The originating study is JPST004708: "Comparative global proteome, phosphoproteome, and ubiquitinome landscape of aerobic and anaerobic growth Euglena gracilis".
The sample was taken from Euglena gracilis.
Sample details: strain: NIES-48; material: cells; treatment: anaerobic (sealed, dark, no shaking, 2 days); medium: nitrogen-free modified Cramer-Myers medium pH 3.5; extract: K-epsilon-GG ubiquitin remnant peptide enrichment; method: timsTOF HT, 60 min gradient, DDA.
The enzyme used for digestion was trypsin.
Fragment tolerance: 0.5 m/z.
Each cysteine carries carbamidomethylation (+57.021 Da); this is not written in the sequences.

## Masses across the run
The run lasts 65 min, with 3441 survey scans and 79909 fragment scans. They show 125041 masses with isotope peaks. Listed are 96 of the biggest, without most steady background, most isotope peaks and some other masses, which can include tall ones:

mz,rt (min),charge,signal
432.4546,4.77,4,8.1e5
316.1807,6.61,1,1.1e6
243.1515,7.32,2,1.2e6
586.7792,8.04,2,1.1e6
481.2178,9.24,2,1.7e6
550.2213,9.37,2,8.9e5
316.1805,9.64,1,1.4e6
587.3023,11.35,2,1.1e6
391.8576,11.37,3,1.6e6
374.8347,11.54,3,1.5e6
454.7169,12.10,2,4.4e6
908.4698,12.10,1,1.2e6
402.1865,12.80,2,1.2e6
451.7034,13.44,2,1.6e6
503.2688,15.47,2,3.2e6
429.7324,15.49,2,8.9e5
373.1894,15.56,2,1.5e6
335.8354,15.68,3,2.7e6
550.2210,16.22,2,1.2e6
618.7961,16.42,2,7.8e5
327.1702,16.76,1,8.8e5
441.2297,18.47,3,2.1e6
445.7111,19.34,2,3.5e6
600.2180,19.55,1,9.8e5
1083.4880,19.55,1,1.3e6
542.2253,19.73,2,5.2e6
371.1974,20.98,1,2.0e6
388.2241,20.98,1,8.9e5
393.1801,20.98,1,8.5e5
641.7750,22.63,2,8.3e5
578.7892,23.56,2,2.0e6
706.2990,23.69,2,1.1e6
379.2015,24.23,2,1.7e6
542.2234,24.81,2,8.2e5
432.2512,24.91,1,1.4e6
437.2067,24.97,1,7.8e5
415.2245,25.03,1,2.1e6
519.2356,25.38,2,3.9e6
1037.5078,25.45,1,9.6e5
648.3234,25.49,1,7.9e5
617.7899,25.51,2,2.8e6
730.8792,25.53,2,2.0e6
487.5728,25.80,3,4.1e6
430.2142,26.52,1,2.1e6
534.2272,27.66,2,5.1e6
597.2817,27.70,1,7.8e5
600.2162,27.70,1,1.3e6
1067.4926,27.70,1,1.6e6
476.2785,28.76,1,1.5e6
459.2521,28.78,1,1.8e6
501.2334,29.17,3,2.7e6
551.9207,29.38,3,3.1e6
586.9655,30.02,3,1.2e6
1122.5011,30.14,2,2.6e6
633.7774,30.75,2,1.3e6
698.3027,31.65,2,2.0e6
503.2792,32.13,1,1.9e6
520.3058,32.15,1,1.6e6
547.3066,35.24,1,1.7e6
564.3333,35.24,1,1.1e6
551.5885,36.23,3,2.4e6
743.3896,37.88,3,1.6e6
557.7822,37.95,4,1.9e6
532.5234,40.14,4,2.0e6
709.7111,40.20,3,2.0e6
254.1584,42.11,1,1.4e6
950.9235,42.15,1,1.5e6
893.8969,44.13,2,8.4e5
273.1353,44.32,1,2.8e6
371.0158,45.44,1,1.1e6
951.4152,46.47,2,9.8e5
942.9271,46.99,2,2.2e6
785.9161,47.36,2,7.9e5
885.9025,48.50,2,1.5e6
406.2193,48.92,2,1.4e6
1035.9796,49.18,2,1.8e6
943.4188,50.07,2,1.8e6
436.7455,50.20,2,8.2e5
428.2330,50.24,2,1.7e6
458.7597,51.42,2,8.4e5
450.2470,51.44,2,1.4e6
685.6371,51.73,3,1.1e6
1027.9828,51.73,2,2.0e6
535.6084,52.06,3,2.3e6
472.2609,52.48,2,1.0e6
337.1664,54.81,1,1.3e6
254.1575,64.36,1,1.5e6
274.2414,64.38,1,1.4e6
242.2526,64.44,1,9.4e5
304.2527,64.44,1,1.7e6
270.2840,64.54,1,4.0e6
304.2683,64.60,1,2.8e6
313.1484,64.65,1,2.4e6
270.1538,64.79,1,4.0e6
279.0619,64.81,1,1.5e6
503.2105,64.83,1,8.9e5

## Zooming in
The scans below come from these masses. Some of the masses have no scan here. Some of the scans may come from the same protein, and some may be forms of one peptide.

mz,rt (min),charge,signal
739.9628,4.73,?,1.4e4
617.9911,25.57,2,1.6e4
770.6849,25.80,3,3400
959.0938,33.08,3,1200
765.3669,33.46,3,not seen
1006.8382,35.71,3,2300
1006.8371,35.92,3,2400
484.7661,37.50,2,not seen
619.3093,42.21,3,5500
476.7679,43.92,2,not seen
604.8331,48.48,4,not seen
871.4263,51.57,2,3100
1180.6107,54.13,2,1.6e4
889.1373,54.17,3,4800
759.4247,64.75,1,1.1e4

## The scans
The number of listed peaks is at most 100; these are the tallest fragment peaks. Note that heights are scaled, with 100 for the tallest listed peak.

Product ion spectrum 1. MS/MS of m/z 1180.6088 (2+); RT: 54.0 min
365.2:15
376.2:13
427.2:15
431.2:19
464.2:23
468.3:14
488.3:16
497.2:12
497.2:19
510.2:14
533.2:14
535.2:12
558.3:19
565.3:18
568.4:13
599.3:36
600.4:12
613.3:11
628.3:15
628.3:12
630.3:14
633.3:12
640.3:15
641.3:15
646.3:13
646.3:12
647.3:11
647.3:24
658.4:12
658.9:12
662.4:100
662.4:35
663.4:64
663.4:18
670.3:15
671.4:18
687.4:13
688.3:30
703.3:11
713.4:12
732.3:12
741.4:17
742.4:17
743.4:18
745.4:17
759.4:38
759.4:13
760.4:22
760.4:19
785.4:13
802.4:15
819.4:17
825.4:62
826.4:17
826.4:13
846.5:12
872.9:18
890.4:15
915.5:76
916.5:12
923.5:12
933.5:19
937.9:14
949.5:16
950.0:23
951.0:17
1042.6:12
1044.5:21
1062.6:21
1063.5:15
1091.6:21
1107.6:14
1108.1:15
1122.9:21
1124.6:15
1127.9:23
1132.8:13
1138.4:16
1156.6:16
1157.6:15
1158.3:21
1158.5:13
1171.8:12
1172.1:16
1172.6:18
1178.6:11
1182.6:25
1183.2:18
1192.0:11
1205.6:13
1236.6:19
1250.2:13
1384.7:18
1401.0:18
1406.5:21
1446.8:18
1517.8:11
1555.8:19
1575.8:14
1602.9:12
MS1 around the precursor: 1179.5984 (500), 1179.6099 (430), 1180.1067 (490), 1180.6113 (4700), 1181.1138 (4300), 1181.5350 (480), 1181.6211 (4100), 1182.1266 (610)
Assignment: ISAMITAAGVQIESYYPSLFAK
Estimated probability: 0.99
From: 60S large subunit ribosomal protein P1 (A0A7L5NT36, Euglena gracilis)
What each peak is:
y3 365.2
y5 565.3
y6 662.4
y7 825.4
b7 688.3
b8 759.4
b10 915.5
b12 1156.6
b6-H2O 599.3
b7-H2O 670.3
b8-H2O 741.4
b15-H2O 1517.8
a5 488.3
p-H2O++ 1171.8
b6-H2O isotope 600.4
y7 isotope 826.4
b10 isotope 916.5

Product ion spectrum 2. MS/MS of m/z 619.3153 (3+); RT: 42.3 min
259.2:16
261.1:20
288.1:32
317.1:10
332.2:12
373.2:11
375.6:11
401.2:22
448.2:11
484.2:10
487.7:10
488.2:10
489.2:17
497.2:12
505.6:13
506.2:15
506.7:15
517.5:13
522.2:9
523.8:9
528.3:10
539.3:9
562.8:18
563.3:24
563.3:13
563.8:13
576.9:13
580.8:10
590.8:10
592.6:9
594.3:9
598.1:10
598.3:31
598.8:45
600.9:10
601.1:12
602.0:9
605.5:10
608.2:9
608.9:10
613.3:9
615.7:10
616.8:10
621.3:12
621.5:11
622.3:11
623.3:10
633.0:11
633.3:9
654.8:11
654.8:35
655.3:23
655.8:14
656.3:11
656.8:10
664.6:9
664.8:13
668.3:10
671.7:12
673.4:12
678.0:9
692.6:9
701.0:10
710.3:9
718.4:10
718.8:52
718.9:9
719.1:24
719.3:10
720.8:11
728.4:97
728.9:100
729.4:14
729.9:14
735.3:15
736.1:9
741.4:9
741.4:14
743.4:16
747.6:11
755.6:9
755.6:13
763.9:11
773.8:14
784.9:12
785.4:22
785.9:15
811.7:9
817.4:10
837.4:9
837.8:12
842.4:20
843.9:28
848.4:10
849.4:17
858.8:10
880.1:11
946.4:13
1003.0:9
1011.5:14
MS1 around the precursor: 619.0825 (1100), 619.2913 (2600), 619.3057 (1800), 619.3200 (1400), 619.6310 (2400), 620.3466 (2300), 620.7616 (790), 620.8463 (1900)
Assignment: ATDIFLAIYNIHHDGR
Estimated probability: 0.98
From: Carotene hydroxylase (CYP97F2, A0A1Y1C3J7, Euglena gracilis)
What each peak is:
y4 484.2
y5 621.3
y7 848.4
y8 1011.5
y8++ 506.2
y9++ 562.8
y10++ 598.8
y11++ 654.8
y12++ 728.9
y13++ 784.9
y14++ 842.4
b3 288.1
b4 401.2
b13++ 755.6

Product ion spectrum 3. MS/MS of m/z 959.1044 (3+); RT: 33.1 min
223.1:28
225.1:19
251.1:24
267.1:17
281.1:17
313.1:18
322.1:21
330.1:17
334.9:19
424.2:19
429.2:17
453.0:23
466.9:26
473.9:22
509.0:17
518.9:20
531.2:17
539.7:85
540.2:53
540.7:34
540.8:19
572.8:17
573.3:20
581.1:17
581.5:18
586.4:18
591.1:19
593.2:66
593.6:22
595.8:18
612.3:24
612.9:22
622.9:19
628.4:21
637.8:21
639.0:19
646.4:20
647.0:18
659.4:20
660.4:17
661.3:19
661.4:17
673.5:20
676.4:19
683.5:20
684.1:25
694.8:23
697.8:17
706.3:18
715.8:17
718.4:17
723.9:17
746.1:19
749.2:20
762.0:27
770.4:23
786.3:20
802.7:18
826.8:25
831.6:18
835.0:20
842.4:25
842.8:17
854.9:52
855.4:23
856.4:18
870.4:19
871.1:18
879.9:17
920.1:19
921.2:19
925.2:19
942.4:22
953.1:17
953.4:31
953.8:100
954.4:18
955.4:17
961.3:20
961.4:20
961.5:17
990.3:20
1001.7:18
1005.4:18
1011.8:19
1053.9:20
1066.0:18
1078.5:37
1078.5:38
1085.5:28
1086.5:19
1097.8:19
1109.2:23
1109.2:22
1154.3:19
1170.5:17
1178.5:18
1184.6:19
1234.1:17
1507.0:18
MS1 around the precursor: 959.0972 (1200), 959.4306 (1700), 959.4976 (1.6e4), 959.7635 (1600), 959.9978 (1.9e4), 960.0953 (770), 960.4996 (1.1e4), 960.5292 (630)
Assignment: LM(+15.99)YLSK(+114.04)STNPEECNPQFLAEM(+15.99)AR
Estimated probability: 0.99
From: Photoactivated adenylate cyclase subunit beta (pacB, Q8S9F1, Euglena gracilis)
What each peak is:
y5 593.2
y6 706.3
y9 1078.5
y9++ 539.7
y14++ 854.9
y17++ 1005.4
y19++ 1170.5
b3 424.2
b11++ 697.8
b13++ 842.4
b17++ 1085.5

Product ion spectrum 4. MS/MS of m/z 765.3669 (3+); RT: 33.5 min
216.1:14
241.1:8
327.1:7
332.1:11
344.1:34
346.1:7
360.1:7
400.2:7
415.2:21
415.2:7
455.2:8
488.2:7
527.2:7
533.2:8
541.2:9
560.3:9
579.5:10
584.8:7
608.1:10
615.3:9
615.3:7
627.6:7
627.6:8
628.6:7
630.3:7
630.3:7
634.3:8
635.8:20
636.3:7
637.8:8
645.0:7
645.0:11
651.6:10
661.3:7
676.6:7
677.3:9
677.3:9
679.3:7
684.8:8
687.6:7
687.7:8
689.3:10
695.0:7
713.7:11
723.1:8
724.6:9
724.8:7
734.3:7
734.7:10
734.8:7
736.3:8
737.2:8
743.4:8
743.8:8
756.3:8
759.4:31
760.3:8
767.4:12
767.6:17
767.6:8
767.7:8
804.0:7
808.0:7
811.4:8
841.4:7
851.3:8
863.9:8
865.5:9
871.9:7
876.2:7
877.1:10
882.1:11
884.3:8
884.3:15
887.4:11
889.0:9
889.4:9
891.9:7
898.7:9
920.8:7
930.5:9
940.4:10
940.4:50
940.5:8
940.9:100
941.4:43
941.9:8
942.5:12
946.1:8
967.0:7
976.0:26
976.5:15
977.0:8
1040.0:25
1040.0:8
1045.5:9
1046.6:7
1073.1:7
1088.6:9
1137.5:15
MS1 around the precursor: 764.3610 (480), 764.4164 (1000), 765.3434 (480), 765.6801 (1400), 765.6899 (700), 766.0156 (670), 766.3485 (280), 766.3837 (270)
Assignment: SQQAPGSAVSLMYSQAGVHYGR
Estimated probability: 0.90
From: Photoactivated adenylate cyclase subunit beta (pacB, Q8S9F1, Euglena gracilis)
What each peak is:
y7 759.4
y8 887.4
y10 1137.5
y13++ 734.7
y17++ 891.9
y18++ 940.9
y19++ 976.0
y20++ 1040.0
b2 216.1
b3 344.1
b4 415.2
b12++ 579.5
b16++ 804.0
b18++ 882.1
b3-NH3 327.1
y7 isotope 760.3

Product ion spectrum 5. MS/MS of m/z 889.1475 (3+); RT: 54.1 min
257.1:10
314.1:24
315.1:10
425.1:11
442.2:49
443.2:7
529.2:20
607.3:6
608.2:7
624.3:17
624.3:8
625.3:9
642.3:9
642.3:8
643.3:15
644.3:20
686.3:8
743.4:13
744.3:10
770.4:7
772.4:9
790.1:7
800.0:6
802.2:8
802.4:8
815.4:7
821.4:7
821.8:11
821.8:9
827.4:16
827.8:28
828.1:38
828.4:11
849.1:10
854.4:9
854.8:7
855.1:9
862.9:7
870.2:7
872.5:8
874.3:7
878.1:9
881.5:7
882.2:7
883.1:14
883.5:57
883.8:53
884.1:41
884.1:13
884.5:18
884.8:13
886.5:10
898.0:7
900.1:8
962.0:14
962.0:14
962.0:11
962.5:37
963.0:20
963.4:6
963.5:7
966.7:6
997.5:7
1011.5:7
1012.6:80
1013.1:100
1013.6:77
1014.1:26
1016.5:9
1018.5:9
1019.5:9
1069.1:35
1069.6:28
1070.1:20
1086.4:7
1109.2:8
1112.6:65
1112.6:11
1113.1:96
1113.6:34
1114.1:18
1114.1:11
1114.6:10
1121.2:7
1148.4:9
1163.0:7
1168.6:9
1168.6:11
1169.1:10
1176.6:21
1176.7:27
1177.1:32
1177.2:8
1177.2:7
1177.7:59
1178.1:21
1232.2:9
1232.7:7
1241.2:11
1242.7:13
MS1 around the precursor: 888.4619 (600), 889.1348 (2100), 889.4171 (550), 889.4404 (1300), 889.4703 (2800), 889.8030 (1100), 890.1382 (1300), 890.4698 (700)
Assignment: NAQQSITGTLLHVNGLFVQTLEGPK
Estimated probability: 0.99
From: Photoactivated adenylate cyclase subunit beta (pacB, Q8S9F1, Euglena gracilis)
What each peak is:
y6 644.3
y7 772.4
y9 1018.5
y18++ 962.5
y19++ 1013.1
y20++ 1069.1
y21++ 1113.1
y22++ 1177.1
y23++ 1241.2
y23+++ 827.8
b3 314.1
b4 442.2
b5 529.2
b6 642.3
b7 743.4
b17++ 898.0
b19++ 1011.5
y8-NH3 854.4
b4-NH3 425.1
b10-NH3 997.5
b16-H2O++ 815.4
b4 isotope 443.2

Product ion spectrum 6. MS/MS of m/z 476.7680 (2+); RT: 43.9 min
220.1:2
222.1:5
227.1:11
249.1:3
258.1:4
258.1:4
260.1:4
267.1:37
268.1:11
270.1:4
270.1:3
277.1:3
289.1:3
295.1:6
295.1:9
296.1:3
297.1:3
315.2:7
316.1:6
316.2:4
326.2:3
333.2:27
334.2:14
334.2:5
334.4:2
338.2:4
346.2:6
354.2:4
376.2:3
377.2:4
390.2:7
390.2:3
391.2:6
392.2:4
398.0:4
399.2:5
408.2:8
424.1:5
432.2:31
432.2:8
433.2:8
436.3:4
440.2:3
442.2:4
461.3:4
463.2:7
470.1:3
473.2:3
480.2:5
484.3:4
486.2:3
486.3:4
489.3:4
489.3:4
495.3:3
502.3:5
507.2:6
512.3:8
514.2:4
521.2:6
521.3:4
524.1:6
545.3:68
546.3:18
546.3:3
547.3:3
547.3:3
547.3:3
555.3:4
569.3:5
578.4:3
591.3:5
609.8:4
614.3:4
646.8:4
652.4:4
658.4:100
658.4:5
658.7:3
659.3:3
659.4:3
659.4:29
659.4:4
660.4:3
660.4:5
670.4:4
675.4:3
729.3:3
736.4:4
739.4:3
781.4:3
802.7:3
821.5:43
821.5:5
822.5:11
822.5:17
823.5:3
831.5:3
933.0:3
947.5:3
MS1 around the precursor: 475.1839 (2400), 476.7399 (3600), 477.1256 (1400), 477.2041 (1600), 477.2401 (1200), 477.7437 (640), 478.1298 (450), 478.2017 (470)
Assignment: MYILVWK
Estimated probability: 0.99
From: Photoactivated adenylate cyclase subunit beta (pacB, Q8S9F1, Euglena gracilis) (or a close relative)
What each peak is:
y2 333.2
y3 432.2
y4 545.3
y5 658.4
y6 821.5
b2 295.1
b3 408.2
b4 521.2
y2-H2O 315.2
b2-H2O 277.1
b3-H2O 390.2
a2 267.1
y4 isotope 546.3

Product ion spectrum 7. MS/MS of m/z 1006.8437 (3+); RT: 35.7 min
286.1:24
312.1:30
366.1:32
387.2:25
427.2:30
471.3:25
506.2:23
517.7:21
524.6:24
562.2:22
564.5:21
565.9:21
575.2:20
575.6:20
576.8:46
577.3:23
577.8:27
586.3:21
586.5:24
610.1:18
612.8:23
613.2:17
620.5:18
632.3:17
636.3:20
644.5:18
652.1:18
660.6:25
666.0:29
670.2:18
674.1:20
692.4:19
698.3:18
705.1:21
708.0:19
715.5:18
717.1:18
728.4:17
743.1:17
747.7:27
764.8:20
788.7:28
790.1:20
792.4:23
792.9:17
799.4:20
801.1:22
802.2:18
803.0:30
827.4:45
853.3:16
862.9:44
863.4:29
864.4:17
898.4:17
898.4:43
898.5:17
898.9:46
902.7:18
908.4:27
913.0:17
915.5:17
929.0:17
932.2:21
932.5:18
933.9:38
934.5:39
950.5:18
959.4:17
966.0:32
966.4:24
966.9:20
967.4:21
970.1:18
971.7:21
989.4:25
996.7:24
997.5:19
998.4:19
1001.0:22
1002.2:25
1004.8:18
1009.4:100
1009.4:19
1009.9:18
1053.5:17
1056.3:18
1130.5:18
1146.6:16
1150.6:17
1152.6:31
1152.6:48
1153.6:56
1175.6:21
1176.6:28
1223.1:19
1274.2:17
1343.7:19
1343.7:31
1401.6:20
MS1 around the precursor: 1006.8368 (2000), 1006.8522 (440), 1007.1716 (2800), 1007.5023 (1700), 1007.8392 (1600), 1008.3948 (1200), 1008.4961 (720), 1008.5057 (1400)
Assignment: NLGSM(+15.99)LSVSAGAAPAPAAAAAAPAAGGAAAPAAEAK
Estimated probability: 0.90
From: 60S large subunit ribosomal protein P1 (A0A7L5NT36, Euglena gracilis)
What each peak is:
y6 586.5
y8 728.4
y9 799.4
y14 1152.6
y14++ 576.8
y20++ 790.1
y29++ 1150.6
b6 632.3
b13 1175.6
b15 1343.7
b19++ 827.4
b20++ 862.9
b21++ 898.9
b22++ 934.5
b25++ 1053.5
y5-H2O 471.3
y12-H2O 966.4
b10-NH3 959.4
p-H2O+++ 1001.0

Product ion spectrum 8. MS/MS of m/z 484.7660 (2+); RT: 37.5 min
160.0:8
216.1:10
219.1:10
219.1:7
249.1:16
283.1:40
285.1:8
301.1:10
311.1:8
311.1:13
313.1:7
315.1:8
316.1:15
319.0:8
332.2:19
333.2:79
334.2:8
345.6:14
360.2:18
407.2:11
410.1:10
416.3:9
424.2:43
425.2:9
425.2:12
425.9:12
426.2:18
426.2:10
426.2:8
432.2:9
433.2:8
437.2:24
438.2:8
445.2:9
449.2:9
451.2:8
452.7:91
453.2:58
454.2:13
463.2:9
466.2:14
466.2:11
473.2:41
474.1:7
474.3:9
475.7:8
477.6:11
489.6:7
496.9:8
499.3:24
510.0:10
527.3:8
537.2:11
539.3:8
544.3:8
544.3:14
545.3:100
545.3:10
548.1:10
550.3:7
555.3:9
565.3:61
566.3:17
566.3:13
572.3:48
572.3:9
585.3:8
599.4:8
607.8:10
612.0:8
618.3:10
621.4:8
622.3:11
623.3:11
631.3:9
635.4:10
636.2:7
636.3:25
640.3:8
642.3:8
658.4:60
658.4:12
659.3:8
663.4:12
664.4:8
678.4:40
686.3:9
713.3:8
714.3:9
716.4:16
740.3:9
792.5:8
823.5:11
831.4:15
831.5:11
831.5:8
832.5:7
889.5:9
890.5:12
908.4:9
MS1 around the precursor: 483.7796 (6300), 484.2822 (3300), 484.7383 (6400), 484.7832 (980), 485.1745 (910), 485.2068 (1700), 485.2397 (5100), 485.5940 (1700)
Compared with scan 6, the neutral mass is about 16.00 Da heavier. Recurring here: that scan's y2, y3, y4 and y5. Moved by the same mass: that scan's b2 to 311.1, b3 to 424.2, b4 to 537.2.
Assignment: M(+15.99)YILVWK
Estimated probability: 0.90
From: Photoactivated adenylate cyclase subunit beta (pacB, Q8S9F1, Euglena gracilis) (or a close relative)
What each peak is:
y2 333.2
y3 432.2
y4 545.3
y5 658.4
b2 311.1
b3 424.2
b4 537.2
b5 636.3
y2-H2O 315.1
y2-NH3 316.1
y4-H2O 527.3
b5-H2O 618.3
a2 283.1
p-H2O++ 475.7
b3 isotope 425.2

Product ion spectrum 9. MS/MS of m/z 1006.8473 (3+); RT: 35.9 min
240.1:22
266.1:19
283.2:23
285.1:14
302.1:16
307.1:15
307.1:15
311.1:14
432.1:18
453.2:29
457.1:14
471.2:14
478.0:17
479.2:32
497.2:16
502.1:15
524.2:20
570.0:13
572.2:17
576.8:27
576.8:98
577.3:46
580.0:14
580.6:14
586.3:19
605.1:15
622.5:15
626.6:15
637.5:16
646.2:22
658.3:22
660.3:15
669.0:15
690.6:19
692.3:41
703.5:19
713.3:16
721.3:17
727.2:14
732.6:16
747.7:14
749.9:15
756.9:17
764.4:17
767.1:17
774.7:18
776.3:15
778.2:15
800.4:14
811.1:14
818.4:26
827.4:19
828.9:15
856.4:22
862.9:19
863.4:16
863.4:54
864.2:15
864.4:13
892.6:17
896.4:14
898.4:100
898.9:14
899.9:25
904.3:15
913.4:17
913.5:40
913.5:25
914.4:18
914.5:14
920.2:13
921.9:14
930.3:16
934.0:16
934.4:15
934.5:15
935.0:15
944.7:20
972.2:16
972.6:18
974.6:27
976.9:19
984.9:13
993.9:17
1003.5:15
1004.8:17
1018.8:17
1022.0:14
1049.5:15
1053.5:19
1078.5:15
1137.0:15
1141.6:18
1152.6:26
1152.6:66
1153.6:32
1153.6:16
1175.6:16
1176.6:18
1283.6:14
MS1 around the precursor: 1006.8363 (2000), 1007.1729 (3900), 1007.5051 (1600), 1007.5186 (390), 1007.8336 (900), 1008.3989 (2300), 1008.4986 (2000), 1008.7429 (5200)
The same precursor as scan 7 and at about the same time. Shared peaks include scan 7's b13, b19++, b21++, b25++, y6, y14 and y14++.
Assignment: NLGSM(+15.99)LSVSAGAAPAPAAAAAAPAAGGAAAPAAEAK
Estimated probability: 0.90
From: 60S large subunit ribosomal protein P1 (A0A7L5NT36, Euglena gracilis)
What each peak is:
y6 586.3
y10 856.4
y11 913.5
y14 1152.6
y14++ 576.8
y26++ 1022.0
b3 285.1
b8 818.4
b13 1175.6
b19++ 827.4
b20++ 863.4
b21++ 898.4
b22++ 934.0
b25++ 1053.5
y11-NH3 896.4
b8-H2O 800.4
y14 isotope 1153.6

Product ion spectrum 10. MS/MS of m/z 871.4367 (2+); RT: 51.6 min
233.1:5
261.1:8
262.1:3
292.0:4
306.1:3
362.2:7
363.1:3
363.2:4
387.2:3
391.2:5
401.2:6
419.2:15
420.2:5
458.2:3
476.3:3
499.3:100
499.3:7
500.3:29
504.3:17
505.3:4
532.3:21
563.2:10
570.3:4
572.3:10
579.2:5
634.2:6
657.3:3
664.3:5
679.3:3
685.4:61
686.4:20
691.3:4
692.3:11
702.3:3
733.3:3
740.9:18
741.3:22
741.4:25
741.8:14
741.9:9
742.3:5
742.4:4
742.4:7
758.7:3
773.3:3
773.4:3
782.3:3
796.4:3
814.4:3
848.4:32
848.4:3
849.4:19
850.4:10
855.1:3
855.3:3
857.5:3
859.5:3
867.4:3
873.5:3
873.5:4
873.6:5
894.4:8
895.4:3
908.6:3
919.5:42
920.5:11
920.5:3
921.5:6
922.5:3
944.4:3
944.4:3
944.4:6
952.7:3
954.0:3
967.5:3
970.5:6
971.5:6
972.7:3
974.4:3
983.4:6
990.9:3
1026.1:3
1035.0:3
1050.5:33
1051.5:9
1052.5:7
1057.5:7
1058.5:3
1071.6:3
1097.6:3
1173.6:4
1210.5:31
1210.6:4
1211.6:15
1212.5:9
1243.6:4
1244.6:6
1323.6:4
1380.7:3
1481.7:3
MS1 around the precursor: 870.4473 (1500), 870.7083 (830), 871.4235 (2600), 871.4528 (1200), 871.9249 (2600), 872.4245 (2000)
Assignment: FITGICMAYWPINR
Estimated probability: 0.99
From: Photoactivated adenylate cyclase subunit beta (pacB, Q8S9F1, Euglena gracilis) (or a close relative)
What each peak is:
y4 499.3
y5 685.4
y6 848.4
y7 919.5
y8 1050.5
y9 1210.5
y10 1323.6
y11 1380.7
y12 1481.7
y12++ 741.4
b2 261.1
b3 362.2
b4 419.2
b5 532.3
b6 692.3
b8 894.4
b9 1057.5
b10 1243.6
b4-H2O 401.2
a2 233.1
a4 391.2
a5 504.3
a6 664.3
b4 isotope 420.2
y5 isotope 686.4
b8 isotope 895.4
y7 isotope 920.5
y8 isotope 1051.5
b9 isotope 1058.5

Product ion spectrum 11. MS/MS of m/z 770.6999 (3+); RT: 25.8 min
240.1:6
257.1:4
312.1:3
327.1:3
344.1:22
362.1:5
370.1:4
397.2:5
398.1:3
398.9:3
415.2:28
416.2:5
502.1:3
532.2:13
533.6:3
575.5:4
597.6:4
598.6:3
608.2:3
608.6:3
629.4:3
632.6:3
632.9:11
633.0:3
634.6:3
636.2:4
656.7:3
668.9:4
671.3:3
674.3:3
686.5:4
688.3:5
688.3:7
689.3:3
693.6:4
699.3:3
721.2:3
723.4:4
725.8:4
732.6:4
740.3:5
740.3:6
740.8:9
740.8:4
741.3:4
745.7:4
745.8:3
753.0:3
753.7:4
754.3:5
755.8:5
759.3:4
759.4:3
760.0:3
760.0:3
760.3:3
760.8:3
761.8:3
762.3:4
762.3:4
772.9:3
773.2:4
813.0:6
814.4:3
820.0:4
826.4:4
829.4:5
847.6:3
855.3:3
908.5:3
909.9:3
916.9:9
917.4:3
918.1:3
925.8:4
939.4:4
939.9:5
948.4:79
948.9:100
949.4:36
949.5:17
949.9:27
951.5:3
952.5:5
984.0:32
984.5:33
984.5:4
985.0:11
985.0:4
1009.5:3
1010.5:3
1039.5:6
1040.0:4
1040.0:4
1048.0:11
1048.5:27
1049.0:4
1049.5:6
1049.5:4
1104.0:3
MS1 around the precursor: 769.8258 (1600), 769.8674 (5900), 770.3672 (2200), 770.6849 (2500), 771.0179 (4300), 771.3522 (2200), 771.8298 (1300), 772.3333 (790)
Against scan 4, the neutral mass is about 16.00 Da heavier. Recurring here: that scan's b3, b4 and y7. Shifted by that mass, divided by the ion's charge: that scan's y18++ to 948.9, y19++ to 984.5.
Assignment: SQQAPGSAVSLM(+15.99)YSQAGVHYGR
Estimated probability: 0.90
From: Photoactivated adenylate cyclase subunit beta (pacB, Q8S9F1, Euglena gracilis)
What each peak is:
y4 532.2
y6 688.3
y7 759.3
y18++ 948.9
y18+++ 632.9
y19++ 984.5
y20++ 1048.5
b3 344.1
b4 415.2
b9 826.4
b4 isotope 416.2
y6 isotope 689.3

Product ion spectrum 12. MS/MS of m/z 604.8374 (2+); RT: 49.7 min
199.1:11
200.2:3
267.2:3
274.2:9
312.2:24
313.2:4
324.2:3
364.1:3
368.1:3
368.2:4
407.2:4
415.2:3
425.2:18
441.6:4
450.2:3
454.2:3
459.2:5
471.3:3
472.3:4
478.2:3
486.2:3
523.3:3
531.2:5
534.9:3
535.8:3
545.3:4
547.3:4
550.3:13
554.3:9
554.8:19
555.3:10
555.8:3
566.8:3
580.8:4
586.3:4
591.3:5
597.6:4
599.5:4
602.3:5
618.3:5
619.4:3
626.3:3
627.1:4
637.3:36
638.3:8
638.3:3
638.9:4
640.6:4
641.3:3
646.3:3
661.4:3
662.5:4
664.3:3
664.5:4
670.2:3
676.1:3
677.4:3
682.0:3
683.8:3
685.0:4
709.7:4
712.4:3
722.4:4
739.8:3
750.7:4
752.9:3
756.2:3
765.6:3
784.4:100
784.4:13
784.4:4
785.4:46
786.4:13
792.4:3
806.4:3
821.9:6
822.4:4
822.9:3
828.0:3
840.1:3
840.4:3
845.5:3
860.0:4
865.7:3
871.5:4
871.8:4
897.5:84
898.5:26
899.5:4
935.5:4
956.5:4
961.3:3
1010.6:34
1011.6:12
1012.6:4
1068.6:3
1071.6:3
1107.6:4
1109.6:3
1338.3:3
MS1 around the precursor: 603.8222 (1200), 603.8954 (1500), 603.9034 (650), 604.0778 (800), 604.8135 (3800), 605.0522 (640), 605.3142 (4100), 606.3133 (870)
Assignment: TPLLFSFEVR
Estimated probability: 0.99
From: Photoactivated adenylate cyclase subunit beta (pacB, Q8S9F1, Euglena gracilis)
What each peak is:
y2 274.2
y4 550.3
y5 637.3
y6 784.4
y7 897.5
y8 1010.6
y9 1107.6
y9++ 554.8
b2 199.1
b3 312.2
b4 425.2
b7 806.4
b8 935.5
b4-H2O 407.2
b5-NH3 555.3
b6-H2O 641.3
y5 isotope 638.3
y7 isotope 898.5
y8 isotope 1011.6

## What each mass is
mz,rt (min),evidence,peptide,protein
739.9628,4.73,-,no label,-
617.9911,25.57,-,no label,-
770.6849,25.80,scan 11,SQQAPGSAVSLM(+15.99)YSQAGVHYGR,pacB
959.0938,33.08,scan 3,LM(+15.99)YLSK(+114.04)STNPEECNPQFLAEM(+15.99)AR,pacB
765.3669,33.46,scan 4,SQQAPGSAVSLMYSQAGVHYGR,pacB
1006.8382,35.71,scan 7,NLGSM(+15.99)LSVSAGAAPAPAAAAAAPAAGGAAAPAAEAK,60S large subunit ribosomal protein P1 (A0A7L5NT36)
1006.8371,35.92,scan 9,NLGSM(+15.99)LSVSAGAAPAPAAAAAAPAAGGAAAPAAEAK,60S large subunit ribosomal protein P1 (A0A7L5NT36)
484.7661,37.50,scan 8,M(+15.99)YILVWK,pacB (or a close relative)
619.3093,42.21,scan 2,ATDIFLAIYNIHHDGR,CYP97F2
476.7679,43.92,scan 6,MYILVWK,pacB (or a close relative)
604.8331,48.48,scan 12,TPLLFSFEVR,pacB
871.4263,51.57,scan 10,FITGICMAYWPINR,pacB (or a close relative)
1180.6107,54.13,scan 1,ISAMITAAGVQIESYYPSLFAK,60S large subunit ribosomal protein P1 (A0A7L5NT36)
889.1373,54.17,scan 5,NAQQSITGTLLHVNGLFVQTLEGPK,pacB
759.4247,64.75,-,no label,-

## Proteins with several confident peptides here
- Scans 1, 7 and 9: 2 peptides of 60S large subunit ribosomal protein P1 (A0A7L5NT36, Euglena gracilis). These scans cover residues 30-51 and 57-92 of its 112 residues.
- Scans 3, 4, 5, 6, 8, 10, 11 and 12: 6 peptides of Photoactivated adenylate cyclase subunit beta (pacB, Q8S9F1, Euglena gracilis). These scans cover residues 1-7, 59-81, 252-265, 285-306, 341-350 and 500-524 of its 859 residues. 2 of the peptides could also come from a close relative.